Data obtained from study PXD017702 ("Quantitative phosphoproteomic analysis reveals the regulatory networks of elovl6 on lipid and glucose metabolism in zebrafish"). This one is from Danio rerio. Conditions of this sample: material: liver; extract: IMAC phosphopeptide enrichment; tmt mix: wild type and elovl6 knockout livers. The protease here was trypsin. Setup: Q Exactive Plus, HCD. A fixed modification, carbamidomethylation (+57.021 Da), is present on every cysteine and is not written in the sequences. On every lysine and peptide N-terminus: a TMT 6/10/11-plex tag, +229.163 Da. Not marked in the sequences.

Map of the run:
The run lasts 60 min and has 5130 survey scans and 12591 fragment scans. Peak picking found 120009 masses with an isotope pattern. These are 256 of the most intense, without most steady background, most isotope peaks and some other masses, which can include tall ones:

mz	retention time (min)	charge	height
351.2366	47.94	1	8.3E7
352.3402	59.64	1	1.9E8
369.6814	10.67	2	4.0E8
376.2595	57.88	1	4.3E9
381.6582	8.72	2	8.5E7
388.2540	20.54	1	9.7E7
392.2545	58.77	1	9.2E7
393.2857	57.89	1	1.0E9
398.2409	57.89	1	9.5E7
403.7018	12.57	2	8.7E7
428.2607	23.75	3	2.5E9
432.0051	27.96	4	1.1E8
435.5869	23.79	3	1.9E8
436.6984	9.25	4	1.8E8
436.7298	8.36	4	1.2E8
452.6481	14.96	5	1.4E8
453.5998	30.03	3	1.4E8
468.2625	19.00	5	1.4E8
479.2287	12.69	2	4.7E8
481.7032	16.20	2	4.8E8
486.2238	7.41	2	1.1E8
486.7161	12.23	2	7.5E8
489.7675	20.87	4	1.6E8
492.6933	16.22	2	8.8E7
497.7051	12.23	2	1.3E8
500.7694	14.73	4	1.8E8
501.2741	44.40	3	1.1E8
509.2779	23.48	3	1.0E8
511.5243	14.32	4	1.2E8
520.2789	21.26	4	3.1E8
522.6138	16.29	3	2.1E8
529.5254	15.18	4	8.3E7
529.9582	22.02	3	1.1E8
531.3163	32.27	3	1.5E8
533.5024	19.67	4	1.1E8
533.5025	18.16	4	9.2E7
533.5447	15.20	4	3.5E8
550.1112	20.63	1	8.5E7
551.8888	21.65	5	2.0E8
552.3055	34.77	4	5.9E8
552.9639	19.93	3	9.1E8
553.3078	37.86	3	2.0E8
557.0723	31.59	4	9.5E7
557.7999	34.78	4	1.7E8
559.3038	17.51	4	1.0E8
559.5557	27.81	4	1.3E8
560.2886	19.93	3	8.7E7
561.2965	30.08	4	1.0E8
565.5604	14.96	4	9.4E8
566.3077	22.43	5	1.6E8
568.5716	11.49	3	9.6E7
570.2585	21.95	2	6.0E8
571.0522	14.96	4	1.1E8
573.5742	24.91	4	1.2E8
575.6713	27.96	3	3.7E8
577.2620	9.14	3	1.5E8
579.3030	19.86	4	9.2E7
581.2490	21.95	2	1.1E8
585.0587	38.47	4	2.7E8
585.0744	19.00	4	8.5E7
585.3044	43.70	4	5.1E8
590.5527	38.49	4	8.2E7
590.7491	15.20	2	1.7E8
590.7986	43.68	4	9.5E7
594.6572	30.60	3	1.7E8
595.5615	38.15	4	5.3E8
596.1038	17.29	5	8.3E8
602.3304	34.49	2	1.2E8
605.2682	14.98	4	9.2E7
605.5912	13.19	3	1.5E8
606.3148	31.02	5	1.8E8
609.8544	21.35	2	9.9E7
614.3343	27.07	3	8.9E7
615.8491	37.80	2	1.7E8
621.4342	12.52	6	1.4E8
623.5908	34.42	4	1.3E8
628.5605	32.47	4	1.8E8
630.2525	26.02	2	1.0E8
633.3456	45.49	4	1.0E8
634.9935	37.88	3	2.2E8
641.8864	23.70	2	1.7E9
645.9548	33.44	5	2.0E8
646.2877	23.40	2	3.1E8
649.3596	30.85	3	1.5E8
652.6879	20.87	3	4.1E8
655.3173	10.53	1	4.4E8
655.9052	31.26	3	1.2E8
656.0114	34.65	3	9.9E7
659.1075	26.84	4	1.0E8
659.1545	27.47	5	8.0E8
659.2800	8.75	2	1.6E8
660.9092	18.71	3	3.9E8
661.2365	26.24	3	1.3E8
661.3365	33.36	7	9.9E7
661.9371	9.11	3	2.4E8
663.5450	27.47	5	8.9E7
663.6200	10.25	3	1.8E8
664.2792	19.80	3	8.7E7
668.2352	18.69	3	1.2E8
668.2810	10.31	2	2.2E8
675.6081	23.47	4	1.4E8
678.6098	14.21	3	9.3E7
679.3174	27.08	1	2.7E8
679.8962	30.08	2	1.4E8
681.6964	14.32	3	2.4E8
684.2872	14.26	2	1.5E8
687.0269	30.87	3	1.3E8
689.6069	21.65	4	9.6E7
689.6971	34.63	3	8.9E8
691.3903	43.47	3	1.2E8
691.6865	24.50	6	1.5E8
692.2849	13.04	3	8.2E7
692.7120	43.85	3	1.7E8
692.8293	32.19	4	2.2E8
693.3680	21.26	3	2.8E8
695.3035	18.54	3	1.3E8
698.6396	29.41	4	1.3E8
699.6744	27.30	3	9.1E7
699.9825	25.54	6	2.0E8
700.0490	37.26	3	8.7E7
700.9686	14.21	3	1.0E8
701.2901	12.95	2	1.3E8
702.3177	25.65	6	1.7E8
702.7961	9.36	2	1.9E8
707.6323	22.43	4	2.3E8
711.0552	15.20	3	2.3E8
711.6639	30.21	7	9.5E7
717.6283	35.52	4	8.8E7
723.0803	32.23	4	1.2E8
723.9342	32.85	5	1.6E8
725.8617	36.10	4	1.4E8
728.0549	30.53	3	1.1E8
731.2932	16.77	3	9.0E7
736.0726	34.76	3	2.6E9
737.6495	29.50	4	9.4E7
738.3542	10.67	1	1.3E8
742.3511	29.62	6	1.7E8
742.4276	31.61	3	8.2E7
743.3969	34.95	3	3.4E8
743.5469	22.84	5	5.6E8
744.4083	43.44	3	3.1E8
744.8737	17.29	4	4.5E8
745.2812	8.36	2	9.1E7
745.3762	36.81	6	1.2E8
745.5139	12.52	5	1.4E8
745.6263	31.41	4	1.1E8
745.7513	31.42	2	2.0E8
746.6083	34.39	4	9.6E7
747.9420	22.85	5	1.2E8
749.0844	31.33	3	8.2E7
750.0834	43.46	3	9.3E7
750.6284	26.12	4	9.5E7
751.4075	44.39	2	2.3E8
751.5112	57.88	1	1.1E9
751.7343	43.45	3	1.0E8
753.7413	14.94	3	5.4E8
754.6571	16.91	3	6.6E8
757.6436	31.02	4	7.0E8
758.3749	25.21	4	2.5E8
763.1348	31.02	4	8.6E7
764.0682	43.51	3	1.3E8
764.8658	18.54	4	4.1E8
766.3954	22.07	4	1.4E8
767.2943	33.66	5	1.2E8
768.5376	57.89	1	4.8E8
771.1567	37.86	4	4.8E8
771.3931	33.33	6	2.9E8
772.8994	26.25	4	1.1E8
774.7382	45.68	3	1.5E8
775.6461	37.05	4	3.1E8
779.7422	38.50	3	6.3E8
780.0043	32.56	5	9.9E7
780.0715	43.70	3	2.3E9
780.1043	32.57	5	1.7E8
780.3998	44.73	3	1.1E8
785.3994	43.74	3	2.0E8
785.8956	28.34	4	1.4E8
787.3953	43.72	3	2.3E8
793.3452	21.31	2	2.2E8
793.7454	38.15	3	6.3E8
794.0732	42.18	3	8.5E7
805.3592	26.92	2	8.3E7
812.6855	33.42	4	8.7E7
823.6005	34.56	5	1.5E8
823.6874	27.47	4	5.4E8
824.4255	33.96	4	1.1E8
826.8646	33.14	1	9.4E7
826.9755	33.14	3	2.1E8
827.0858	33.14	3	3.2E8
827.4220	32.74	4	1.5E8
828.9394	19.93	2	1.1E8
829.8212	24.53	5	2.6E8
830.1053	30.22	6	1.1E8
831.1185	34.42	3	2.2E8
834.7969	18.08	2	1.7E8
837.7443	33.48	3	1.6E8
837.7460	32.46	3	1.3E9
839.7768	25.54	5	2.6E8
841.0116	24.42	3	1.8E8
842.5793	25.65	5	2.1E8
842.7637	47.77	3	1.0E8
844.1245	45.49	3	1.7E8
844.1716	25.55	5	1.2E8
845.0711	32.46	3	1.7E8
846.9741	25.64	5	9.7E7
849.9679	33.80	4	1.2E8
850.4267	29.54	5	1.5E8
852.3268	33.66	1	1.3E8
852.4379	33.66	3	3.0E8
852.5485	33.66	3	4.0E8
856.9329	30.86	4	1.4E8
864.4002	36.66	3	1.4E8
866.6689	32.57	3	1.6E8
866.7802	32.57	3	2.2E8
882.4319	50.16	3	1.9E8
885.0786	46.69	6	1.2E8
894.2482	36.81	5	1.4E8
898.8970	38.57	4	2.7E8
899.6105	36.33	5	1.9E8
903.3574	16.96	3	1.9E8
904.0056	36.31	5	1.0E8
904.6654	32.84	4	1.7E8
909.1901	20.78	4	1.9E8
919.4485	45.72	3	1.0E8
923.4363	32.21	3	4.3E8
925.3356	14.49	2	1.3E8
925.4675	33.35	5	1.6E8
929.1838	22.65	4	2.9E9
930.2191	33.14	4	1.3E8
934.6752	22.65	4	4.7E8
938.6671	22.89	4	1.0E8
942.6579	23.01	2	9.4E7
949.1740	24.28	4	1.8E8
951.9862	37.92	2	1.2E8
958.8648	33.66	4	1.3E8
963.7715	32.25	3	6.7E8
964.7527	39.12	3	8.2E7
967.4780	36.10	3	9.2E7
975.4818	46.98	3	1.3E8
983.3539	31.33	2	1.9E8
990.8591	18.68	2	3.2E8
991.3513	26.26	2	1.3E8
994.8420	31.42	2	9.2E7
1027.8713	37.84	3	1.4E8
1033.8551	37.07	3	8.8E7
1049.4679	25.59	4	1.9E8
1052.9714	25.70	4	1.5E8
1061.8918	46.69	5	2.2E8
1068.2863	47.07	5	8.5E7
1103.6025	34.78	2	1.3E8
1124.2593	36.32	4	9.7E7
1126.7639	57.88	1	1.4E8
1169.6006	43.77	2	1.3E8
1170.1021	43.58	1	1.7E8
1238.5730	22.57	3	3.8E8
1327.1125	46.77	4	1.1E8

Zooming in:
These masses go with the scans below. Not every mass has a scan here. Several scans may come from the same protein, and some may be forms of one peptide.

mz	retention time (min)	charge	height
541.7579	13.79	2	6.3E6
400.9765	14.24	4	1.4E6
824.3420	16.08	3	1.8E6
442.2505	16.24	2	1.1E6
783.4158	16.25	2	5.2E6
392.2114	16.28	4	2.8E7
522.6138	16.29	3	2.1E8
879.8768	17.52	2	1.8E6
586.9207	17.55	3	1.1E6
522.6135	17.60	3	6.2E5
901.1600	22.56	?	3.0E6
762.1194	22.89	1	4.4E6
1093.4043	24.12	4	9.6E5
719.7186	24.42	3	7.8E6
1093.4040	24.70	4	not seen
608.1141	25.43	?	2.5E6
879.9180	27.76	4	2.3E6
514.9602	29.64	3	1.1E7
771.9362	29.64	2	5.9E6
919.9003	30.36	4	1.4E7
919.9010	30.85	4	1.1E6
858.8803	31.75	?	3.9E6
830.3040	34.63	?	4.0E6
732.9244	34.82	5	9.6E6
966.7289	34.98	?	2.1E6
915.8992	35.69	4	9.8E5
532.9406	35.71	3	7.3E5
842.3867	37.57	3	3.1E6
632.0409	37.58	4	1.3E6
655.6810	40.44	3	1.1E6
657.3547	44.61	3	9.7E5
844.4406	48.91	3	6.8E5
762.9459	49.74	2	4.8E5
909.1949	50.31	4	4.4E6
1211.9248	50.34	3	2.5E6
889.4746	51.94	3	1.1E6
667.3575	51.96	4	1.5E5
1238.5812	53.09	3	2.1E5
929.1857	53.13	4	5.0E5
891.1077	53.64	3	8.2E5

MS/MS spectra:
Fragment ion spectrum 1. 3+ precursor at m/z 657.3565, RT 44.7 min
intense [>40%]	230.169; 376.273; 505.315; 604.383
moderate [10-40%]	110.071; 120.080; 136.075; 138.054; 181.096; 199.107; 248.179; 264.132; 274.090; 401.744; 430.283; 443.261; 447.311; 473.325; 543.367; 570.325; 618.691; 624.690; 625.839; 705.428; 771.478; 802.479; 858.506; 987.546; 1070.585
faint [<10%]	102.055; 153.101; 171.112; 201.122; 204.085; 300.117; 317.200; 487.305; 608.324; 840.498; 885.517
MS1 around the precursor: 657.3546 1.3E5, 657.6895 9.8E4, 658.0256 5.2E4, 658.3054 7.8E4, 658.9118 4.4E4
Possible peptides:
- SLIDLSET[+79.9663]PTVEK, almost certain
Fragment matches: 102.055: imm(E), 171.112: internal PT-CO, 181.096: internal PT-H2O, 199.107: internal PT, 201.122: internal LS, 230.169: intact tag, 317.200: b1, 376.273: y1, 401.744: y5²⁺, 430.283: b2, 443.261: y6-H3PO4²⁺, 487.305: y2-H2O, 505.315: y2, 543.367: b3, 604.383: y3, 624.690: precursor-H3PO4³⁺, 705.428: y4, 771.478: b5, 802.479: y5, 840.498: b6-H2O, 858.506: b6, 885.517: y6-H3PO4, 987.546: b7, 1070.585: b8-H3PO4

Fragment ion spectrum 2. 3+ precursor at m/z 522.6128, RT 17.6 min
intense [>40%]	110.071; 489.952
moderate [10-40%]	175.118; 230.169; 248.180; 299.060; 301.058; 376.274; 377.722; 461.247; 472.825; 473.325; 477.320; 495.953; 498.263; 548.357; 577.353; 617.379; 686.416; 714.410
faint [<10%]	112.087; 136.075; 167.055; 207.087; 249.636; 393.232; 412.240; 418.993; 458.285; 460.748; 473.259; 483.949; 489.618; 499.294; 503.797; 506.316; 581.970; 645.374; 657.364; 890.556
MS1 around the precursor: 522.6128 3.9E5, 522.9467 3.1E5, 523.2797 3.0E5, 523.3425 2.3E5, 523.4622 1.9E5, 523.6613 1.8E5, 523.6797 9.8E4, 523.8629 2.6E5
Possible peptides:
- YLAHHS[+79.9663]ATK, almost certain
Fragment matches: 110.071: imm(H), 136.075: imm(Y), 230.169: intact tag, 376.274: y1, 377.722: y5-H3PO4²⁺, 393.232: b1, 460.748: b6-H3PO4²⁺, 477.320: y2, 489.952: precursor-H3PO4³⁺, 506.316: b2, 548.357: y3, 577.353: b3, 617.379: y4-H3PO4, 686.416: a4, 714.410: b4

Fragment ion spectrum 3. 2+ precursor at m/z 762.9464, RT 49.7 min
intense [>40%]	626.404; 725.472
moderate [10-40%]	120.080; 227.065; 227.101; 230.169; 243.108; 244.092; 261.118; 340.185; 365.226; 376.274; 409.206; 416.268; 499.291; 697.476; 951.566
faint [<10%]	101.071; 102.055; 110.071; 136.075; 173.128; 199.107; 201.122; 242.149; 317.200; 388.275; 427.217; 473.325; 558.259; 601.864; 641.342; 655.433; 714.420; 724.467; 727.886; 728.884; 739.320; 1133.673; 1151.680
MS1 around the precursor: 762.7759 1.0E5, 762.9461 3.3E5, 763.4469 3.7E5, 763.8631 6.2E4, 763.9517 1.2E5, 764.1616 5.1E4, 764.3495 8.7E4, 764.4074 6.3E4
Possible peptides:
- SVPLVPELSLQN, almost certain
Fragment matches: 101.071: imm(Q), 102.055: imm(E), 230.169: intact tag, 243.108: y2-H2O, 244.092: y2-NH3, 261.118: y2, 317.200: b1, 340.185: internal PEL, 388.275: a2, 416.268: b2, 427.217: internal PELS, 626.404: b4, 697.476: a5, 725.472: b5, 951.566: b7, 1133.673: b9-H2O, 1151.680: b9

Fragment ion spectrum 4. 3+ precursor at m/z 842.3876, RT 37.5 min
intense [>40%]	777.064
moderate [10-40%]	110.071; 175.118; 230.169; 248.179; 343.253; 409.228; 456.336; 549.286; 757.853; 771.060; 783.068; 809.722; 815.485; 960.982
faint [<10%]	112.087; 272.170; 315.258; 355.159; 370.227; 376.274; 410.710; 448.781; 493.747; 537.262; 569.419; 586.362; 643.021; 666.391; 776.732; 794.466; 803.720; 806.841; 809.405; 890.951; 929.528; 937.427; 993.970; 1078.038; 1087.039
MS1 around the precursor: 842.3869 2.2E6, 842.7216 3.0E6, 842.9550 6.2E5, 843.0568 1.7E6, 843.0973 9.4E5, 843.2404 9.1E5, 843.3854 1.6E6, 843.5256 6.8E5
Possible peptides:
- LIIMDNPTES[+79.9663]PSRDAS[+79.9663]PHR, more likely than not
- LIIMDNPTESPS[+79.9663]RDAS[+79.9663]PHR, less likely
- LIIMDNPT[+79.9663]ESPSRDAS[+79.9663]PHR, less likely
Positional isomers that this scan does not fully resolve.
Fragment matches (best match): 110.071: imm(H), 112.087: imm(R-NH3), 175.118: y1, 230.169: intact tag, 315.258: a1, 343.253: b1, 409.228: y3, 410.710: y7-H3PO4²⁺, 456.336: b2, 549.286: y5-H3PO4, 569.419: b3, 806.841: y14-H3PO4²⁺, 809.722: precursor-H3PO4³⁺, 815.485: b5, 890.951: b14-H3PO4²⁺, 929.528: b6

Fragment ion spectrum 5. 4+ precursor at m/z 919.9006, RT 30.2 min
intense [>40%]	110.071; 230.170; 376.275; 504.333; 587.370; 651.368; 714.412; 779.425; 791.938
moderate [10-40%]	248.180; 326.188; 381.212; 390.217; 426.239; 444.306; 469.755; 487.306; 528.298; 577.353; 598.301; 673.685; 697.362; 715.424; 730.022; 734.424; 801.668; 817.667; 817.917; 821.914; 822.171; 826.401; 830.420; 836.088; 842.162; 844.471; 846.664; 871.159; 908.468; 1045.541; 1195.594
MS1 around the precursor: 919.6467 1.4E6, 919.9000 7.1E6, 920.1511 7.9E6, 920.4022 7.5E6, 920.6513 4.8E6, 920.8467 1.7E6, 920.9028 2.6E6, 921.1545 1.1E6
Possible peptides:
- YLAHHSATKDTS[+79.9663]S[+79.9663]GS[+79.9663]AAAS[+79.9663]FEQM[+15.9949]QK, about even
- YLAHHSATKDT[+79.9663]SS[+79.9663]GS[+79.9663]AAAS[+79.9663]FEQM[+15.9949]QK, less likely
- YLAHHSATKDT[+79.9663]S[+79.9663]SGS[+79.9663]AAAS[+79.9663]FEQM[+15.9949]QK, less likely
- YLAHHSATKDT[+79.9663]S[+79.9663]S[+79.9663]GSAAAS[+79.9663]FEQM[+15.9949]QK, less likely
Positional isomers that this scan does not fully resolve.
Fragment matches (best match): 110.071: imm(H), 230.170: intact tag, 326.188: y3²⁺, 376.275: y1, 390.217: y4²⁺, 426.239: b5²⁺, 469.755: b6²⁺, 487.306: y2-NH3, 504.333: y2, 528.298: b10³⁺, 577.353: b3, 587.370: y3-CH4SO, 598.301: y8-H3PO4²⁺, 651.368: y3, 714.412: b4, 715.424: y4-CH4SO, 734.424: b9²⁺, 779.425: y4, 791.938: b10²⁺, 844.471: y5-CH4SO, 908.468: y5, 1195.594: y8-H3PO4

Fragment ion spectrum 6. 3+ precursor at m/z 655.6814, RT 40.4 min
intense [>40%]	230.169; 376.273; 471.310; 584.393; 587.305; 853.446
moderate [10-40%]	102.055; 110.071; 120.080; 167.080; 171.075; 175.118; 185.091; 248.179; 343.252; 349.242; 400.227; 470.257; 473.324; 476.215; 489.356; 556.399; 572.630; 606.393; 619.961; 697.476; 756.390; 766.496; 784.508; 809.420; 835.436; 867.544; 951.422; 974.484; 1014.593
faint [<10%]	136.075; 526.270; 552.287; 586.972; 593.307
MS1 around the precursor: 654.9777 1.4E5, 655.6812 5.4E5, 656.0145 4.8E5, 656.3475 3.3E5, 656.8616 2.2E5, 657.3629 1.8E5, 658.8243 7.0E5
Possible peptides:
- IQIISTEPSVTS[+79.9663]PQR, more likely than not
- IQIISTEPSVT[+79.9663]SPQR, less likely
- IQIISTEPS[+79.9663]VTSPQR, less likely
Positional isomers that this scan does not fully resolve.
Fragment matches (best match): 102.055: imm(E), 167.080: internal PS-H2O, 175.118: y1, 185.091: internal PS, 230.169: intact tag, 343.252: b1, 400.227: y3, 471.310: b2, 476.215: y8²⁺, 556.399: a3, 584.393: b3, 697.476: b4, 756.390: y7-H3PO4, 766.496: b5-H2O, 784.508: b5, 853.446: y8-H3PO4, 867.544: b6-H2O, 951.422: y8, 1014.593: b7

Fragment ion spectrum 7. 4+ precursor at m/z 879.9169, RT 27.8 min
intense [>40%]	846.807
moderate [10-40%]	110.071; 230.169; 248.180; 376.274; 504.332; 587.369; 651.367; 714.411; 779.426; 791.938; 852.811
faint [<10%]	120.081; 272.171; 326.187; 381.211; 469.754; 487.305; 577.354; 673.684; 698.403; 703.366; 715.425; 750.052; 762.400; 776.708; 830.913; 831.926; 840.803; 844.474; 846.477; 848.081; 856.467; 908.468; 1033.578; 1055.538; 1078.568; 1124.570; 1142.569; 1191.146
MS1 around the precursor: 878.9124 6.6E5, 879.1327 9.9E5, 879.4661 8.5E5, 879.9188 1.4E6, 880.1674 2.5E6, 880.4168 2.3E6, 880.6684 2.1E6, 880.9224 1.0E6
Possible peptides:
- YLAHHSATKDTS[+79.9663]SGS[+79.9663]AAASFEQM[+15.9949]QK, less likely
- YLAHHSATKDTSS[+79.9663]GS[+79.9663]AAASFEQM[+15.9949]QK, less likely
- YLAHHSATKDTS[+79.9663]S[+79.9663]GSAAASFEQM[+15.9949]QK, less likely
- YLAHHSATKDT[+79.9663]SSGS[+79.9663]AAASFEQM[+15.9949]QK, less likely
Positional isomers that this scan does not fully resolve.
Fragment matches (best match): 110.071: imm(H), 120.081: imm(F), 230.169: intact tag, 326.187: y3²⁺, 376.274: y1, 469.754: b6²⁺, 487.305: y2-NH3, 504.332: y2, 577.354: b3, 587.369: y3-CH4SO, 651.367: y3, 714.411: b4, 715.425: y4-CH4SO, 762.400: y4-NH3, 779.426: y4, 791.938: b10²⁺, 844.474: y5-CH4SO, 908.468: y5, 1055.538: y6, 1078.568: y7-CH4SO, 1142.569: y7

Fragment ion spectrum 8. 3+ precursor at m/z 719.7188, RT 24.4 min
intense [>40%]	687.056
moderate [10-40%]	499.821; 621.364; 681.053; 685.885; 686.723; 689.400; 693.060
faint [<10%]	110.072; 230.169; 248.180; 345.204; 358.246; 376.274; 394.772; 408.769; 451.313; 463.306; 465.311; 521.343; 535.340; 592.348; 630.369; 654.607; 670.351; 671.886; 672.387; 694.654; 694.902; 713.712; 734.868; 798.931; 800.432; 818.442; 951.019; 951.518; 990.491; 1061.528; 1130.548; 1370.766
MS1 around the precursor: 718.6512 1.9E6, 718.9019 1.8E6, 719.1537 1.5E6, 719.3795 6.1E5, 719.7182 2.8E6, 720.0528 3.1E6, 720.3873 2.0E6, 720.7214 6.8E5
Possible peptides:
- KQTLS[+79.9663]AGDEPESK, almost certain
Fragment matches: 230.169: intact tag, 345.204: y4²⁺, 358.246: b2²⁺, 376.274: y1, 408.769: b3²⁺, 463.306: y2, 465.311: b4²⁺, 499.821: b5-H3PO4²⁺, 535.340: b6-H3PO4²⁺, 592.348: y3, 621.364: b8-H3PO4²⁺, 670.351: b8²⁺, 685.885: b9-H3PO4²⁺, 687.056: precursor-H3PO4³⁺, 689.400: y4, 713.712: precursor-H2O³⁺, 734.868: b9²⁺, 798.931: b11-H3PO4²⁺, 800.432: y5-H2O, 818.442: y5, 990.491: y7, 1061.528: y8, 1130.548: y9-H3PO4, 1370.766: b9-H3PO4

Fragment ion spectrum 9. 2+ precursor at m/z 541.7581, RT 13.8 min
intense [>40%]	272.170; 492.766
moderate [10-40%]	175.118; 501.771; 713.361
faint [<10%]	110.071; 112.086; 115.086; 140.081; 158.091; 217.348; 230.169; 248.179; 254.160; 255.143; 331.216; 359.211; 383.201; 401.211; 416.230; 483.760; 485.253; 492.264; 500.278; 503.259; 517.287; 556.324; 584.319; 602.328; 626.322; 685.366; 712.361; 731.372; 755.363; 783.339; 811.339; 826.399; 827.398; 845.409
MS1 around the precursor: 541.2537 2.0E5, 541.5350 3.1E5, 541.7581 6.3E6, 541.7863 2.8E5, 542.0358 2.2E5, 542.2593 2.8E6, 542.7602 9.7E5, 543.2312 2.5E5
Possible peptides:
- EGS[+79.9663]VEPR, highly likely
Fragment matches: 112.086: imm(R-NH3), 158.091: y1-NH3, 175.118: y1, 230.169: intact tag, 254.160: y2-H2O, 255.143: y2-NH3, 272.170: y2, 331.216: a1, 359.211: b1, 383.201: y3-H2O, 401.211: y3, 416.230: b2, 485.253: b3-H3PO4, 492.766: precursor-H3PO4²⁺, 500.278: y4, 584.319: b4-H3PO4, 626.322: y6-H3PO4, 713.361: b5-H3PO4, 783.339: a5, 811.339: b5

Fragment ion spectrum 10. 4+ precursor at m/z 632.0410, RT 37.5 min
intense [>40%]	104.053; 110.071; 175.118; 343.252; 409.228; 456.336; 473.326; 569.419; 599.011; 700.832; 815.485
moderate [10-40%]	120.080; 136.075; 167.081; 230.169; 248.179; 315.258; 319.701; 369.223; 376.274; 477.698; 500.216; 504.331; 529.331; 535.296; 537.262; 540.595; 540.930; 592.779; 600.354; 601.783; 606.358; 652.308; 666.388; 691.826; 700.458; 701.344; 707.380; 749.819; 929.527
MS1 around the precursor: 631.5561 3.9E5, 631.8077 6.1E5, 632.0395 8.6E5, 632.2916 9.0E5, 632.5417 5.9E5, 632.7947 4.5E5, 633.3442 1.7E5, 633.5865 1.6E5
Possible peptides:
- LIIMDNPTES[+79.9663]PSRDAS[+79.9663]PHR, about even
- LIIMDNPTESPS[+79.9663]RDAS[+79.9663]PHR, less likely
- LIIMDNPTES[+79.9663]PS[+79.9663]RDASPHR, less likely
- LIIMDNPT[+79.9663]ESPSRDAS[+79.9663]PHR, less likely
Positional isomers that this scan does not fully resolve.
Fragment matches (best match): 104.053: imm(M), 110.071: imm(H), 175.118: y1, 230.169: intact tag, 315.258: a1, 343.252: b1, 409.228: y3, 456.336: b2, 569.419: b3, 700.458: b4, 749.819: y13-H3PO4²⁺, 815.485: b5, 929.527: b6

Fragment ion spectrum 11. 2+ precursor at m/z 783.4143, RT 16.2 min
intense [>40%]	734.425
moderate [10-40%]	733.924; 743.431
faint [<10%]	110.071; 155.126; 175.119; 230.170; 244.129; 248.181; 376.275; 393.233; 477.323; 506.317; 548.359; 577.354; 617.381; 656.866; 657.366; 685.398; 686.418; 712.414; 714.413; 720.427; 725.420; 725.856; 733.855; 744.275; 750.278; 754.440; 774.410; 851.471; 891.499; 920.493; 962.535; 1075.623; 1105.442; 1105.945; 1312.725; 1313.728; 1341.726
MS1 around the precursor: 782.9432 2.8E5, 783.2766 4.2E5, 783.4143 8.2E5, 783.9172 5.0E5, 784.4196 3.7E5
Same neutral mass as scan 2, in a different charge state. Shared peaks include scan 2's b1, b2, b3, b4, y1, y2 and y3.
Possible peptides:
- YLAHHS[+79.9663]ATK, almost certain
Fragment matches: 110.071: imm(H), 230.170: intact tag, 376.275: y1, 393.233: b1, 477.323: y2, 506.317: b2, 548.359: y3, 577.354: b3, 617.381: y4-H3PO4, 686.418: a4, 714.413: b4, 734.425: precursor-H3PO4²⁺, 754.440: y5-H3PO4, 774.410: precursor-H2O²⁺, 851.471: b5, 891.499: y6-H3PO4, 920.493: b6-H3PO4, 962.535: y7-H3PO4, 1075.623: y8-H3PO4

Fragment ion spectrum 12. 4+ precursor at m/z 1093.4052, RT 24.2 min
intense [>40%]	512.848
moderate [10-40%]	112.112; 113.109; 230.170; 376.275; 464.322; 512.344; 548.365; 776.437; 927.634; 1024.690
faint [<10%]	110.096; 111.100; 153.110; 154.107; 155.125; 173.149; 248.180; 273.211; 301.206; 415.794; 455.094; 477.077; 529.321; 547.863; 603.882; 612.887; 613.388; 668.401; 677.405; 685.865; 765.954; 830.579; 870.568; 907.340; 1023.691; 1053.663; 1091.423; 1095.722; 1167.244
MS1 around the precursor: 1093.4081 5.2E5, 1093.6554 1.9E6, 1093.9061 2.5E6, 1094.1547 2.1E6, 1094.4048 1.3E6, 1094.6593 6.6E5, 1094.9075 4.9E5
Possible peptides:
- APAPTPTRAPAPAPTRAPAPAPTPASAPAPVPVPAPKPK via the M+1 peak, about even
Fragment matches: 230.170: intact tag, 273.211: a1, 301.206: b1, 376.275: y1, 415.794: y3²⁺, 464.322: y4²⁺, 548.365: y6²⁺, 830.579: y3, 927.634: y4, 1095.722: y6

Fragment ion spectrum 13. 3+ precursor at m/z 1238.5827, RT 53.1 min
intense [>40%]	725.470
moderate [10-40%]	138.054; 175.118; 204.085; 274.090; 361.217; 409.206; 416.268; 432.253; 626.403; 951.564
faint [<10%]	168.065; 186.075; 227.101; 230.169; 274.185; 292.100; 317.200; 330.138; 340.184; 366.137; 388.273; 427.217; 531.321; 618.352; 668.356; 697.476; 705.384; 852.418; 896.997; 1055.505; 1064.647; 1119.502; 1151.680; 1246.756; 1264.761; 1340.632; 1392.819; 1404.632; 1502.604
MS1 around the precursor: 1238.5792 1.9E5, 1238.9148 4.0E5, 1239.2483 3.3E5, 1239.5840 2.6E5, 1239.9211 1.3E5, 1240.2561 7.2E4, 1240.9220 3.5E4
Compared with scan 3, the neutral mass is about 2188.85 Da heavier. Recurring here: scan 3's b1, b2, b4, b5, b7 and b9.
Possible peptides:
- SVPLVPELSLQNSQASYAGDLS[+79.9663]S[+79.9663]EM[+15.9949]SSVASVR, more likely than not
- SVPLVPELSLQNSQAS[+79.9663]YAGDLS[+79.9663]SEM[+15.9949]SSVASVR, less likely
- SVPLVPELSLQNSQAS[+79.9663]YAGDLSS[+79.9663]EM[+15.9949]SSVASVR, less likely
Positional isomers that this scan does not fully resolve.
Fragment matches (best match): 175.118: y1, 227.101: internal PE, 230.169: intact tag, 274.185: y2, 317.200: b1, 330.138: internal QNS, 340.184: internal PEL, 361.217: y3, 388.273: a2, 416.268: b2, 427.217: internal PELS, 432.253: y4, 531.321: y5, 618.352: y6, 626.403: b4, 668.356: internal PELSLQ, 697.476: a5, 705.384: y7, 725.470: b5, 852.418: y8, 951.564: b7, 1064.647: b8, 1151.680: b9, 1246.756: b10-H2O, 1264.761: b10, 1392.819: b11, 1502.604: y14-H3PO4

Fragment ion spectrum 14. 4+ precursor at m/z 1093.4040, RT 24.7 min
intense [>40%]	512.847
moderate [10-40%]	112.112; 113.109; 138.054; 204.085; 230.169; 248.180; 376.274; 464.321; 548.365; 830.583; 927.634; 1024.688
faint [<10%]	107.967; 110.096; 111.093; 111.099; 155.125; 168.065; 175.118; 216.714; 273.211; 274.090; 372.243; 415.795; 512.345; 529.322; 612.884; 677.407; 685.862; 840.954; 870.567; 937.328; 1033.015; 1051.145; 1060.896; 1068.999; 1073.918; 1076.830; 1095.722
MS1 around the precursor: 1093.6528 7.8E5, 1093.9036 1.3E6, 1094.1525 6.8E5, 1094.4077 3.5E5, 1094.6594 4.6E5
Possible peptides:
- SARLSAHSGSNRAVLCTIKPTPPKPEPKPK, about even
Fragment matches: 230.169: intact tag, 376.274: y1, 415.795: y3²⁺, 464.321: y4²⁺, 830.583: y3, 927.634: y4

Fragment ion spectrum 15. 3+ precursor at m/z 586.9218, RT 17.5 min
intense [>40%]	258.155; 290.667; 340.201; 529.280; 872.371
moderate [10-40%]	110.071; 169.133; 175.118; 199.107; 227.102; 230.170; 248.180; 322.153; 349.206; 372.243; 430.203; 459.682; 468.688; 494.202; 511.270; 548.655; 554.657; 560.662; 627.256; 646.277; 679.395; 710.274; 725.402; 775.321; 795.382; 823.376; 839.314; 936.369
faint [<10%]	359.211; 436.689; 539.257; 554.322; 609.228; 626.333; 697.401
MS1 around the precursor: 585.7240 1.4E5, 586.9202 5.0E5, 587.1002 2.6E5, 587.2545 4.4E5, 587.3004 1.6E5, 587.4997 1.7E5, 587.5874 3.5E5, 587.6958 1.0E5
Possible peptides:
- EST[+79.9663]PVPETN[+0.9840]GDM[+15.9949]R, highly likely
Fragment matches: 175.118: y1, 230.170: intact tag, 258.155: y2-CH4SO, 322.153: y2, 359.211: b1, 430.203: y4-CH4SO, 436.689: y8-CH4SO²⁺, 459.682: y8-H2O²⁺, 468.688: y8²⁺, 494.202: y4, 529.280: b3-H3PO4, 609.228: y5, 626.333: b4-H3PO4, 627.256: b3, 646.277: y6-CH4SO, 710.274: y6, 725.402: b5-H3PO4, 775.321: y7-CH4SO, 795.382: a5, 823.376: b5, 839.314: y7, 872.371: y8-CH4SO, 936.369: y8

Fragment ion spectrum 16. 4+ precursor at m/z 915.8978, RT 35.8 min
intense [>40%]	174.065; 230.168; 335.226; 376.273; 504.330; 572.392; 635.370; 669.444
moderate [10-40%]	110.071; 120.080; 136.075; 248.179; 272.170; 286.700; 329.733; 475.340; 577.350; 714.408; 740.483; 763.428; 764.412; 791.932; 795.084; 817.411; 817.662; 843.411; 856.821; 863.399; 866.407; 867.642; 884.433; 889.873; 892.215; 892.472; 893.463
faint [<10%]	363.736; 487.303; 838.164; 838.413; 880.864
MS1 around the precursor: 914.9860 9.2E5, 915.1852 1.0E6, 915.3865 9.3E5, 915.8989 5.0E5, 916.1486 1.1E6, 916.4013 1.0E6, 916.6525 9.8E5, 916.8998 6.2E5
Possible peptides: no peptide assigned

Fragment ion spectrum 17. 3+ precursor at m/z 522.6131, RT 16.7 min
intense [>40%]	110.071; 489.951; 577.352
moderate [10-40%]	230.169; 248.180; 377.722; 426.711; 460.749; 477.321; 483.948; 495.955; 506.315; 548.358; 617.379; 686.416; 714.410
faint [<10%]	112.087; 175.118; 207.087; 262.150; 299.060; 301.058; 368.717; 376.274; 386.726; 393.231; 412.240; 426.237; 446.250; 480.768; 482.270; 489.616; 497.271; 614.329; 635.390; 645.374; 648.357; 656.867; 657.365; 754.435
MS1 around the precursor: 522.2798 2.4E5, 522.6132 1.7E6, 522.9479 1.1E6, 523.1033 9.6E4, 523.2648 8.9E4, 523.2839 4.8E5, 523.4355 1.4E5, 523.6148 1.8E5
Same precursor as scan 2. Recurring here: scan 2's b1, b2, b3, b4, y1, y2 and y3.
Possible peptides:
- YLAHHS[+79.9663]ATK, almost certain
Fragment matches: 110.071: imm(H), 230.169: intact tag, 376.274: y1, 377.722: y5-H3PO4²⁺, 393.231: b1, 426.237: b5²⁺, 426.711: y5²⁺, 446.250: y6-H3PO4²⁺, 460.749: b6-H3PO4²⁺, 477.321: y2, 489.951: precursor-H3PO4³⁺, 506.315: b2, 548.358: y3, 577.352: b3, 617.379: y4-H3PO4, 686.416: a4, 714.410: b4, 754.435: y5-H3PO4

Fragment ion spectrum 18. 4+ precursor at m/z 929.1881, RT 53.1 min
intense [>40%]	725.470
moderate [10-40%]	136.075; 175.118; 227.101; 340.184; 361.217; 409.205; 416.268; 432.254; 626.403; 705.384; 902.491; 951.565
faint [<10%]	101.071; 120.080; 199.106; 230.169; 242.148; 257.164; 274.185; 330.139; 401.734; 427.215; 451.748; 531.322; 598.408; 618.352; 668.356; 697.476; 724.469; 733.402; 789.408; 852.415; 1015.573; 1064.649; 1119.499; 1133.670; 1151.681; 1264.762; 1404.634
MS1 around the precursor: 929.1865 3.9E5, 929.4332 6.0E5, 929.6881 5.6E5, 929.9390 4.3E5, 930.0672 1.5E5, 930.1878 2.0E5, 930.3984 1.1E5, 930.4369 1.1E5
Possible peptides:
- SVPLVPELSLQNSQASYAGDLS[+79.9663]S[+79.9663]EM[+15.9949]SSVASVR, less likely
- SVPLVPELSLQNSQAS[+79.9663]YAGDLS[+79.9663]SEM[+15.9949]SSVASVR, less likely
- SVPLVPELSLQNS[+79.9663]QASYAGDLS[+79.9663]SEM[+15.9949]SSVASVR, less likely
- SVPLVPELSLQNSQAS[+79.9663]YAGDLSS[+79.9663]EM[+15.9949]SSVASVR, less likely
Positional isomers that this scan does not fully resolve.
Fragment matches (best match): 101.071: imm(Q), 136.075: imm(Y), 175.118: y1, 199.106: internal PE-CO, 227.101: internal PE, 230.169: intact tag, 242.148: internal LQ, 274.185: y2, 330.139: internal QNS, 340.184: internal PEL, 361.217: y3, 416.268: b2, 427.215: internal PELS, 432.254: y4, 531.322: y5, 598.408: a4, 618.352: y6, 626.403: b4, 668.356: internal PELSLQ, 697.476: a5, 705.384: y7, 725.470: b5, 852.415: y8, 951.565: b7, 1064.649: b8, 1133.670: b9-H2O, 1151.681: b9, 1264.762: b10

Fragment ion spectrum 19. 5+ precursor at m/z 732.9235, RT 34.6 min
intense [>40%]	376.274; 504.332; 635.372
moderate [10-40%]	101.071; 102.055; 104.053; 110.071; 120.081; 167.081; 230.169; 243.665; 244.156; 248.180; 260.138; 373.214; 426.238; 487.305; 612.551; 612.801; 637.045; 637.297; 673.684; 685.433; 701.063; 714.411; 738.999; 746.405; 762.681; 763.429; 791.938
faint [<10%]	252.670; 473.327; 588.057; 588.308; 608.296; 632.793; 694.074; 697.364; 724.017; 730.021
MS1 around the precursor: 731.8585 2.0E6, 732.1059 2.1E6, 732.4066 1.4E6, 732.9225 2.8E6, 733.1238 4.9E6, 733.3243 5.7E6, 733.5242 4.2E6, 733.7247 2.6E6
Possible peptides:
- YLAHHSATKDTS[+79.9663]S[+79.9663]GS[+79.9663]AAAS[+79.9663]FEQMQK, less likely
- YLAHHSATKDT[+79.9663]S[+79.9663]SGS[+79.9663]AAAS[+79.9663]FEQMQK, less likely
- YLAHHSATKDT[+79.9663]SS[+79.9663]GS[+79.9663]AAAS[+79.9663]FEQMQK, less likely
- YLAHHSATKDT[+79.9663]S[+79.9663]S[+79.9663]GSAAAS[+79.9663]FEQMQK, less likely
Positional isomers that this scan does not fully resolve.
Fragment matches (best match): 101.071: imm(Q), 102.055: imm(E), 104.053: imm(M), 110.071: imm(H), 120.081: imm(F), 230.169: intact tag, 244.156: y2-NH3²⁺, 252.670: y2²⁺, 376.274: y1, 426.238: b5²⁺, 487.305: y2-NH3, 504.332: y2, 635.372: y3, 714.411: b4, 746.405: y4-NH3, 763.429: y4, 791.938: b10²⁺

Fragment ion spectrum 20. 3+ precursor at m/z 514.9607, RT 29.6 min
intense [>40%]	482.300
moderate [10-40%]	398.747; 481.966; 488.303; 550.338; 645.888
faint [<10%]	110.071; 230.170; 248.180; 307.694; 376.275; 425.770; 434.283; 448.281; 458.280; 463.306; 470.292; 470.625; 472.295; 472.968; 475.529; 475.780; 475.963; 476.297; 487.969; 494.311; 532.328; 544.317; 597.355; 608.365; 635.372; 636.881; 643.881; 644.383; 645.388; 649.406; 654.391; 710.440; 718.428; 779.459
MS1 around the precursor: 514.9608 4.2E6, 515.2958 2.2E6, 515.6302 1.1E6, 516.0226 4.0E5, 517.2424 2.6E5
Possible peptides:
- IDRLS[+79.9663]VSSK, almost certain
Fragment matches: 230.170: intact tag, 307.694: b3²⁺, 376.275: y1, 398.747: b5-H3PO4²⁺, 448.281: b6-H3PO4²⁺, 458.280: b2, 463.306: y2, 482.300: precursor-H3PO4³⁺, 494.311: y7-H3PO4²⁺, 532.328: y3-H2O, 550.338: y3, 597.355: b3-NH3, 649.406: y4, 710.440: b4-NH3, 718.428: y5-H3PO4

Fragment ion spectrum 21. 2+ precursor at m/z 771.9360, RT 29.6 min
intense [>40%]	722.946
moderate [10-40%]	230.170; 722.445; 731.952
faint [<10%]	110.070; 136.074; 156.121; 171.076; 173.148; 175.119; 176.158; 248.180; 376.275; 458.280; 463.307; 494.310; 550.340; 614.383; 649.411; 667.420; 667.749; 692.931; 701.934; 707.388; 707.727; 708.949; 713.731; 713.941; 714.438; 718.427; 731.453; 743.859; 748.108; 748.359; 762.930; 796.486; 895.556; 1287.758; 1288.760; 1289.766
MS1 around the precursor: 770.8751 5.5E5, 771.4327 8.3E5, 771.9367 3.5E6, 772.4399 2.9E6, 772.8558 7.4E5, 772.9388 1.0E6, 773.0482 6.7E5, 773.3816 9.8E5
The same neutral mass as scan 20, in a different charge state and at about the same time. The peaks in common include that scan's b2, y1, y2, y3 and y4.
Possible peptides:
- IDRLS[+79.9663]VSSK, almost certain
Fragment matches: 230.170: intact tag, 376.275: y1, 458.280: b2, 463.307: y2, 494.310: y7-H3PO4²⁺, 550.340: y3, 614.383: b3, 649.411: y4, 718.427: y5-H3PO4, 722.946: precursor-H3PO4²⁺, 762.930: precursor-H2O²⁺, 796.486: b5-H3PO4, 895.556: b6-H3PO4

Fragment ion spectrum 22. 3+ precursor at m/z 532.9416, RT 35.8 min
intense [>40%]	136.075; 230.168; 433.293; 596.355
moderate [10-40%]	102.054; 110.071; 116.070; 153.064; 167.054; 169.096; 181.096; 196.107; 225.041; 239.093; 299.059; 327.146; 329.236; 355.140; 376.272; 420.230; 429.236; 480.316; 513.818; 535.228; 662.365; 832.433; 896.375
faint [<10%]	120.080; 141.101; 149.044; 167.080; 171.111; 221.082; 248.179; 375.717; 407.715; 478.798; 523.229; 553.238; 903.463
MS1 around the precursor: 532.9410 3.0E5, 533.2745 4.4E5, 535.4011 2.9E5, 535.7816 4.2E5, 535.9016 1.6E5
Possible peptides:
- VFGES[+79.9663]TAYGK, about even
- VFGEST[+79.9663]AYGK, less likely
Positional isomers that this scan does not fully resolve.
Fragment matches (best match): 102.054: imm(E), 120.080: imm(F), 136.075: imm(Y), 230.168: intact tag, 329.236: b1, 375.717: y5-H2O²⁺, 376.272: y1, 433.293: y2, 596.355: y3, 662.365: b4, 832.433: b6-H3PO4, 903.463: b7-H3PO4

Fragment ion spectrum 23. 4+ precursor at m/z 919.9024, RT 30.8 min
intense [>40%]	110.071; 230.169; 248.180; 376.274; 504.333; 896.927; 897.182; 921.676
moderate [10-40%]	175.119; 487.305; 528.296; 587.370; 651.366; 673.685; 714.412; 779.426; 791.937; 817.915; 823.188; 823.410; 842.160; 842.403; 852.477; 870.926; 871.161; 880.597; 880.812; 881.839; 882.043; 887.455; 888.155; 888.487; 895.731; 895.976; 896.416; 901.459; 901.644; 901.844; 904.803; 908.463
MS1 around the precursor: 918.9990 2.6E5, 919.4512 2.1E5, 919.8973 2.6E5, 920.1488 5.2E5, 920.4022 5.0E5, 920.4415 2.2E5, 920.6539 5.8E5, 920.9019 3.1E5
Possible peptides:
- YLAHHSATKDTS[+79.9663]S[+79.9663]GS[+79.9663]AAAS[+79.9663]FEQM[+15.9949]QK, less likely
- YLAHHSATKDT[+79.9663]SS[+79.9663]GS[+79.9663]AAAS[+79.9663]FEQM[+15.9949]QK, less likely
- YLAHHSATKDT[+79.9663]S[+79.9663]SGS[+79.9663]AAAS[+79.9663]FEQM[+15.9949]QK, less likely
- YLAHHSATKDT[+79.9663]S[+79.9663]S[+79.9663]GSAAAS[+79.9663]FEQM[+15.9949]QK, less likely
Positional isomers that this scan does not fully resolve.
Fragment matches (best match): 110.071: imm(H), 230.169: intact tag, 376.274: y1, 487.305: y2-NH3, 504.333: y2, 528.296: b10³⁺, 587.370: y3-CH4SO, 651.366: y3, 714.412: b4, 779.426: y4, 791.937: b10²⁺, 908.463: y5

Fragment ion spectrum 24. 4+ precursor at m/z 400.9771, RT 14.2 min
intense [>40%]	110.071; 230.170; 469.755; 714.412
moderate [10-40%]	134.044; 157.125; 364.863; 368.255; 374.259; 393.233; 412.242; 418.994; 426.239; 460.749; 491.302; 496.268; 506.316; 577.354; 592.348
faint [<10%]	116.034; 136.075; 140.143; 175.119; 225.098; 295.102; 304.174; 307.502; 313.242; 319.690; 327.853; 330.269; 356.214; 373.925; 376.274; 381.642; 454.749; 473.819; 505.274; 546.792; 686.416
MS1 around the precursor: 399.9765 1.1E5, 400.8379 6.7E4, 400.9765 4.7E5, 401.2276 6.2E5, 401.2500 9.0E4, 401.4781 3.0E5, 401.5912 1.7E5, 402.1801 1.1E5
Against scan 17, this peptide measures about 35.06 Da heavier. Shared peaks include scan 17's b1, b2, b3, b4 and b5²⁺.
Possible peptides:
- YLAHHSATKD, almost certain
Fragment matches: 110.071: imm(H), 116.034: y1-H2O, 134.044: y1, 136.075: imm(Y), 225.098: internal HS, 230.170: intact tag, 393.233: b1, 426.239: b5²⁺, 460.749: b6-H2O²⁺, 469.755: b6²⁺, 491.302: y2, 496.268: b7-H2O²⁺, 505.274: b7²⁺, 506.316: b2, 546.792: b8-H2O²⁺, 577.354: b3, 592.348: y3, 686.416: a4, 714.412: b4

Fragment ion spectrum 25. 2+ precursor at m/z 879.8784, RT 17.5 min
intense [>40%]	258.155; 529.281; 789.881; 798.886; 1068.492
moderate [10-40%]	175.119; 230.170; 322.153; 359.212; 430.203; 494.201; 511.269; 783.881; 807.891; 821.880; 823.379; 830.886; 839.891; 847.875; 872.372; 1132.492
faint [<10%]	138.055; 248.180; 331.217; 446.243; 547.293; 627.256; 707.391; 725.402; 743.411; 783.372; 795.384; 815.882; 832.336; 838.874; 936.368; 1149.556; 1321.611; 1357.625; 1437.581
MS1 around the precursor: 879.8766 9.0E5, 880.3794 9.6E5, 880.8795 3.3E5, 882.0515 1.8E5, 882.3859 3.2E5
Same neutral mass as scan 15, at another charge and at about the same time. A modification may sit on another residue here, which would move the fragments between the two sites. Shared peaks include scan 15's b1, y1, y2 and y4.
Possible peptides:
- ESTPVPET[+79.9663]N[+0.9840]GDM[+15.9949]R, about even
- EST[+79.9663]PVPETNGDM[+15.9949]R via the M+1 peak, less likely
Fragment matches (best match): 175.119: y1, 230.170: intact tag, 258.155: y2-CH4SO, 322.153: y2, 331.217: a1, 359.212: b1, 430.203: y4-CH4SO, 446.243: b2, 494.201: y4, 529.281: b3-H2O, 547.293: b3, 725.402: b5-H2O, 743.411: b5, 830.886: precursor-H3PO4²⁺, 847.875: precursor-CH4SO²⁺

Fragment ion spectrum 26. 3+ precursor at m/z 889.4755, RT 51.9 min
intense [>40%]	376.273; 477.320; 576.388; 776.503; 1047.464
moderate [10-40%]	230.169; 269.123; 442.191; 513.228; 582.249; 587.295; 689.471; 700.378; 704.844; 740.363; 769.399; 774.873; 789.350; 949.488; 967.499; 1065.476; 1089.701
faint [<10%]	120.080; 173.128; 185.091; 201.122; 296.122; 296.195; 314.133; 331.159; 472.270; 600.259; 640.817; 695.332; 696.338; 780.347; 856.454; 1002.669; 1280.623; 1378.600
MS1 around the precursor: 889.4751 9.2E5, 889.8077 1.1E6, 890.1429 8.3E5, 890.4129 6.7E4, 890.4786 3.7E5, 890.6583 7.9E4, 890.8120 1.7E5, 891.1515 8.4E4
Possible peptides:
- NQDLS[+79.9663]PTPSEQASILSLVTK, almost certain
Fragment matches: 173.128: internal SI-CO, 185.091: internal PS, 201.122: internal SI, 230.169: intact tag, 296.122: internal PSE-H2O, 314.133: internal PSE, 376.273: y1, 442.191: internal PSEQ, 472.270: b2, 477.320: y2, 513.228: internal PSEQA, 576.388: y3, 587.295: b3, 600.259: internal PSEQAS, 689.471: y4, 700.378: b4, 769.399: b5-H3PO4, 776.503: y5, 967.499: b7-H3PO4, 1002.669: y7, 1047.464: b7-H2O, 1065.476: b7, 1089.701: y8, 1280.623: b10-H3PO4, 1378.600: b10

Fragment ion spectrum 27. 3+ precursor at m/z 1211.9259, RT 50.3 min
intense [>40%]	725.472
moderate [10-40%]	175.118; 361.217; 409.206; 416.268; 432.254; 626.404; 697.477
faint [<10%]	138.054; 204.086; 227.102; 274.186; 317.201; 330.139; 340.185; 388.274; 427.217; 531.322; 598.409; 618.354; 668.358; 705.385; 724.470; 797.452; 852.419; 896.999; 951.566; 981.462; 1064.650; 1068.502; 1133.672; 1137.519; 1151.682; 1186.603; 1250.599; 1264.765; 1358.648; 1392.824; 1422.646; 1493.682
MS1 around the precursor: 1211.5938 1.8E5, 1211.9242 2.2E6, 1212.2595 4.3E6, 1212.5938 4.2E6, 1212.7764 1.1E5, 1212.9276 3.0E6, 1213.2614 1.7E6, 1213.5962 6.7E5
Against scan 3, this peptide measures about 2108.88 Da heavier. Shared peaks include that scan's b1, b2, b4, b5, b7 and b9.
Possible peptides:
- SVPLVPELSLQNSQASYAGDLS[+79.9663]SEM[+15.9949]SSVASVR, highly likely
- SVPLVPELSLQNSQASYAGDLSS[+79.9663]EM[+15.9949]SSVASVR, less likely
Positional isomers that this scan does not fully resolve.
Fragment matches (best match): 175.118: y1, 227.102: internal PE, 274.186: y2, 317.201: b1, 330.139: internal QNS, 340.185: internal PEL, 361.217: y3, 388.274: a2, 416.268: b2, 427.217: internal PELS, 432.254: y4, 531.322: y5, 598.409: a4, 618.354: y6, 626.404: b4, 668.358: internal PELSLQ, 697.477: a5, 705.385: y7, 725.472: b5, 852.419: y8, 951.566: b7, 981.462: y9, 1064.650: b8, 1068.502: y10, 1133.672: b9-H2O, 1137.519: y11-H3PO4, 1151.682: b9, 1250.599: y12-H3PO4, 1264.765: b10, 1392.824: b11, 1422.646: y14-H3PO4, 1493.682: y15-H3PO4

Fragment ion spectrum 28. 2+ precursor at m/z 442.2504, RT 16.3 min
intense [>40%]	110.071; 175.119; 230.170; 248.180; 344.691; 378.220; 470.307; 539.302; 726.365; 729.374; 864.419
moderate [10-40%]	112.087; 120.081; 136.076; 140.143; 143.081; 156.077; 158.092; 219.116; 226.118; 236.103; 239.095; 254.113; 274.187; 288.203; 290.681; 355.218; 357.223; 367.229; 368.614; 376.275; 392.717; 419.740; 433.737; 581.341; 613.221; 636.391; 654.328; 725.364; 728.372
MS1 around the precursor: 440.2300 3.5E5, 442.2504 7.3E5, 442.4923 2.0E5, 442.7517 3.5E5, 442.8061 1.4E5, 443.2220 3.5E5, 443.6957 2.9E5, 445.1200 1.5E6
Possible peptides: no reliable match

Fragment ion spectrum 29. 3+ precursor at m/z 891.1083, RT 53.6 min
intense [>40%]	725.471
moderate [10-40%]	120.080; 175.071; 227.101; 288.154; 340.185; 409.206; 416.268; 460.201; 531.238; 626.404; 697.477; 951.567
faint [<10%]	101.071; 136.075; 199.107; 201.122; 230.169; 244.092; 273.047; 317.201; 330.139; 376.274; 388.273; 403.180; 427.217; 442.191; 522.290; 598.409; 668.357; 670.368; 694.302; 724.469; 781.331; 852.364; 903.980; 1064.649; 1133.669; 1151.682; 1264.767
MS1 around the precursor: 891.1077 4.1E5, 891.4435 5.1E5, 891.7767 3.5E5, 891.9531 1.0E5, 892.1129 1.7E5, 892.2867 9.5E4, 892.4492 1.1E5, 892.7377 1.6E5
Against scan 27, the neutral mass is about 962.45 Da lighter. The peaks in common include scan 27's b1, b2, b4, b5, b7, b8, b9 and b10.
Possible peptides:
- SVPLVPELSLQNSQASYAGDLS[+79.9663]S, about even
- SVPLVPELSLQNSQASYAGDLSS[+79.9663], about even
Positional isomers that this scan does not fully resolve.
Fragment matches (best match): 101.071: imm(Q), 136.075: imm(Y), 175.071: y2-H3PO4, 199.107: internal PE-CO, 201.122: internal LS, 227.101: internal PE, 230.169: intact tag, 244.092: internal AGD, 273.047: y2, 288.154: y3-H3PO4, 317.201: b1, 330.139: internal QNS, 340.185: internal PEL, 388.273: a2, 403.180: y4-H3PO4, 416.268: b2, 427.217: internal PELS, 460.201: y5-H3PO4, 531.238: y6-H3PO4, 598.409: a4, 626.404: b4, 668.357: internal PELSLQ, 694.302: y7-H3PO4, 697.477: a5, 725.471: b5, 781.331: y8-H3PO4, 852.364: y9-H3PO4, 951.567: b7, 1064.649: b8, 1133.669: b9-H2O, 1151.682: b9, 1264.767: b10

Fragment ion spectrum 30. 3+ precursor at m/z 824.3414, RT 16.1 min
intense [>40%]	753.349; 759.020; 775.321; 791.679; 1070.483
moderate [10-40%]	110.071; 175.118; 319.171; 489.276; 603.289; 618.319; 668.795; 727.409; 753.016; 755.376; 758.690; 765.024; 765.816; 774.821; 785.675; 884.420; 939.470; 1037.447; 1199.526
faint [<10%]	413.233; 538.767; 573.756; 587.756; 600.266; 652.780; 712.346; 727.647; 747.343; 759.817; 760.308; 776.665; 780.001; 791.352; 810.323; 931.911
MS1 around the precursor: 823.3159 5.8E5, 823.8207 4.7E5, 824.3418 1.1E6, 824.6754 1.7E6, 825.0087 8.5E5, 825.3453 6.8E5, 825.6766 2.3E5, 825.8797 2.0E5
Possible peptides:
- NS[+79.9663]TES[+79.9663]INHEGEEHEAVGSR, more likely than not
- NS[+79.9663]T[+79.9663]ESINHEGEEHEAVGSR, less likely
Positional isomers that this scan does not fully resolve.
Fragment matches (best match): 110.071: imm(H), 175.118: y1, 319.171: y3, 413.233: b2-H3PO4, 489.276: y5, 587.756: b8-H3PO4²⁺, 600.266: y11²⁺, 618.319: y6, 668.795: y12²⁺, 755.376: y7, 791.679: precursor-H3PO4³⁺, 810.323: b5-H3PO4, 884.420: y8, 931.911: y17-H3PO4²⁺, 1037.447: b7-H3PO4, 1070.483: y10, 1199.526: y11

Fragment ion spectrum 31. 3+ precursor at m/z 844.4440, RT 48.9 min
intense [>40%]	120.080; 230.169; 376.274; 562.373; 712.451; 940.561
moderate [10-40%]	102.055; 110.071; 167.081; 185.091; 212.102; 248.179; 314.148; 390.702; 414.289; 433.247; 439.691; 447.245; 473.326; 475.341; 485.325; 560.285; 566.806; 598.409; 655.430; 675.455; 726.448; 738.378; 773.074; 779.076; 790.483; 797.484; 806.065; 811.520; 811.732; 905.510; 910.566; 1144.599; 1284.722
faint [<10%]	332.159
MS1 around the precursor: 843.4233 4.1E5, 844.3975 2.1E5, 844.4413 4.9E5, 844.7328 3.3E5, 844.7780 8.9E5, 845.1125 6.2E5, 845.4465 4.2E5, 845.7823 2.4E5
Possible peptides:
- AIALGGVEPSFS[+79.9663]STDDLSVK, less likely
- AIALGGVEPS[+79.9663]FSSTDDLSVK, less likely
- AIALGGVEPSFSS[+79.9663]TDDLSVK, less likely
- AIALGGVEPSFSST[+79.9663]DDLSVK, less likely
Positional isomers that this scan does not fully resolve.
Fragment matches (best match): 102.055: imm(E), 120.080: imm(F), 167.081: internal PS-H2O, 185.091: internal PS, 230.169: intact tag, 314.148: internal PSF-H2O, 332.159: internal PSF, 376.274: y1, 414.289: b2, 475.341: y2, 485.325: b3, 562.373: y3, 598.409: b4, 655.430: b5, 675.455: y4, 712.451: b6, 790.483: y5, 811.520: b7, 905.510: y6, 940.561: b8

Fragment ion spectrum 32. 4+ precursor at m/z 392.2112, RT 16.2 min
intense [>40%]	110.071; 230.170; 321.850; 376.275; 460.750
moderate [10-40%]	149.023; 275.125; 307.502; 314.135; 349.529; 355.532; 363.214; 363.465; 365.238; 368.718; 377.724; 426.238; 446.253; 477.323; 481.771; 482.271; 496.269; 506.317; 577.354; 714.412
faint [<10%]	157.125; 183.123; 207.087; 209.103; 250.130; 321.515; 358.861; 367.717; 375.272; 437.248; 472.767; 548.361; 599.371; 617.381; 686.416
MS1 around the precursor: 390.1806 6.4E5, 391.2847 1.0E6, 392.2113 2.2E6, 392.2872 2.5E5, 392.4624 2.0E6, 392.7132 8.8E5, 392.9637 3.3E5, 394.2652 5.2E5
The same neutral mass as scan 2, in a different charge state. Shared peaks include scan 2's b2, b3, b4, y1, y2 and y3.
Possible peptides:
- YLAHHS[+79.9663]ATK, almost certain
Fragment matches: 110.071: imm(H), 209.103: internal AH, 230.170: intact tag, 275.125: internal HH, 365.238: a1, 367.717: precursor-H3PO4⁴⁺, 376.275: y1, 377.724: y5-H3PO4²⁺, 426.238: b5²⁺, 446.253: y6-H3PO4²⁺, 460.750: b6-H3PO4²⁺, 477.323: y2, 481.771: y7-H3PO4²⁺, 496.269: b7-H3PO4²⁺, 506.317: b2, 548.361: y3, 577.354: b3, 617.381: y4-H3PO4, 686.416: a4, 714.412: b4

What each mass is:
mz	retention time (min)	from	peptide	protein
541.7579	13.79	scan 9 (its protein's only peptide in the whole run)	EGS[+79.9663]VEPR	golga3 (rests on one peptide)
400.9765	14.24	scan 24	YLAHHSATKD	vtg1
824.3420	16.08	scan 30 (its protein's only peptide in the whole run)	NS[+79.9663]TES[+79.9663]INHEGEEHEAVGSR (site uncertain)	prkci (rests on one peptide)
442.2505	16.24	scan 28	unknown	-
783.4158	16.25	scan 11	YLAHHS[+79.9663]ATK	vtg1
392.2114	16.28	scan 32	YLAHHS[+79.9663]ATK	vtg1
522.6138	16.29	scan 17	YLAHHS[+79.9663]ATK	vtg1
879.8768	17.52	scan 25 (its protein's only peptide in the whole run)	ESTPVPET[+79.9663]N[+0.9840]GDM[+15.9949]R (modification uncertain)	nherf1a (rests on one peptide)
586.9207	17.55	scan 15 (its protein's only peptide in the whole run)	EST[+79.9663]PVPETN[+0.9840]GDM[+15.9949]R	nherf1a (rests on one peptide)
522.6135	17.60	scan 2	YLAHHS[+79.9663]ATK	vtg1
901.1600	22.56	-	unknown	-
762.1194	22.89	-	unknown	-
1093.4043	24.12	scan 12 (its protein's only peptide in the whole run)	APAPTPTRAPAPAPTRAPAPAPTPASAPAPVPVPAPKPK via the M+1 peak (uncertain)	mtdha, if the peptide is right (rests on one peptide)
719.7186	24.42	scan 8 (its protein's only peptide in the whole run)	KQTLS[+79.9663]AGDEPESK	akap8l (rests on one peptide)
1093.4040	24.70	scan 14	SARLSAHSGSNRAVLCTIKPTPPKPEPKPK (uncertain)	-
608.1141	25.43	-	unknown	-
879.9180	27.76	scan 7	YLAHHSATKDTS[+79.9663]SGS[+79.9663]AAASFEQM[+15.9949]QK (only a guess)	vtg1, if the peptide is right
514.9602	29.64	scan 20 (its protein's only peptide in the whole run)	IDRLS[+79.9663]VSSK	nherf1a (rests on one peptide)
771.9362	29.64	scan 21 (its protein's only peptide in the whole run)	IDRLS[+79.9663]VSSK	nherf1a (rests on one peptide)
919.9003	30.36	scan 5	YLAHHSATKDTS[+79.9663]S[+79.9663]GS[+79.9663]AAAS[+79.9663]FEQM[+15.9949]QK (site uncertain)	vtg1
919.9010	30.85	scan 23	YLAHHSATKDTS[+79.9663]S[+79.9663]GS[+79.9663]AAAS[+79.9663]FEQM[+15.9949]QK (only a guess)	vtg1, if the peptide is right
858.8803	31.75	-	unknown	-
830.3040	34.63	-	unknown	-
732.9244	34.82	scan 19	YLAHHSATKDTS[+79.9663]S[+79.9663]GS[+79.9663]AAAS[+79.9663]FEQMQK (only a guess)	vtg1, if the peptide is right
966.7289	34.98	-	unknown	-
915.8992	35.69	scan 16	unknown	-
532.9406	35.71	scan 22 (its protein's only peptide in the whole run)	VFGES[+79.9663]TAYGK (site uncertain)	si:dkey-51e6.1 (rests on one peptide)
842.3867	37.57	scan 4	LIIMDNPTES[+79.9663]PSRDAS[+79.9663]PHR (site uncertain)	sipa1l3
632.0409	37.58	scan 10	LIIMDNPTES[+79.9663]PSRDAS[+79.9663]PHR (only a guess)	sipa1l3, if the peptide is right
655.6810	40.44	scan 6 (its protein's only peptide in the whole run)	IQIISTEPSVTS[+79.9663]PQR (site uncertain)	nr2c2 (rests on one peptide)
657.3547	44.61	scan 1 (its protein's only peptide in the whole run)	SLIDLSET[+79.9663]PTVEK	sec16b (rests on one peptide)
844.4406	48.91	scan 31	AIALGGVEPSFS[+79.9663]STDDLSVK (site uncertain)	sipa1l3
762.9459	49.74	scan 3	SVPLVPELSLQN	vtg1
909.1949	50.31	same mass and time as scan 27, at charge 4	SVPLVPELSLQNSQASYAGDLS[+79.9663]SEM[+15.9949]SSVASVR (site uncertain)	vtg1
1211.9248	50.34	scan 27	SVPLVPELSLQNSQASYAGDLS[+79.9663]SEM[+15.9949]SSVASVR (site uncertain)	vtg1
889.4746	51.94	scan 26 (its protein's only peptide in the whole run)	NQDLS[+79.9663]PTPSEQASILSLVTK	ilf2 (rests on one peptide)
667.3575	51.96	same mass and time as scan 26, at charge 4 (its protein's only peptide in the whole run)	NQDLS[+79.9663]PTPSEQASILSLVTK	ilf2 (rests on one peptide)
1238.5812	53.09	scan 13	SVPLVPELSLQNSQASYAGDLS[+79.9663]S[+79.9663]EM[+15.9949]SSVASVR (site uncertain)	vtg1
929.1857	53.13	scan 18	SVPLVPELSLQNSQASYAGDLS[+79.9663]S[+79.9663]EM[+15.9949]SSVASVR (only a guess)	vtg1, if the peptide is right
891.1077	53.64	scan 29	SVPLVPELSLQNSQASYAGDLS[+79.9663]S (site uncertain)	vtg1

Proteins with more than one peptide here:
- Scans 2, 3, 5, 11, 13, 17, 24, 27, 29 and 32: 6 peptides of Vitellogenin 1 (vtg1, Q1LWN2). These scans cover residues 930-961 and 1133-1157 of its 1362 residues. Scans 7, 18, 19 and 23 may belong here too.
- Scans 4 and 31: 2 peptides of Signal-induced proliferation-associated 1-like 3 (sipa1l3, A0A8M2BKX6). These scans cover residues 320-339 and 1472-1490 of its 1718 residues. Scan 10 may belong here too.
- Scans 15, 20, 21 and 25: 2 peptides of Na(+)/H(+) exchange regulatory cofactor NHE-RF (nherf1a, Q7ZVX1). These scans cover residues 130-151 of its 386 residues.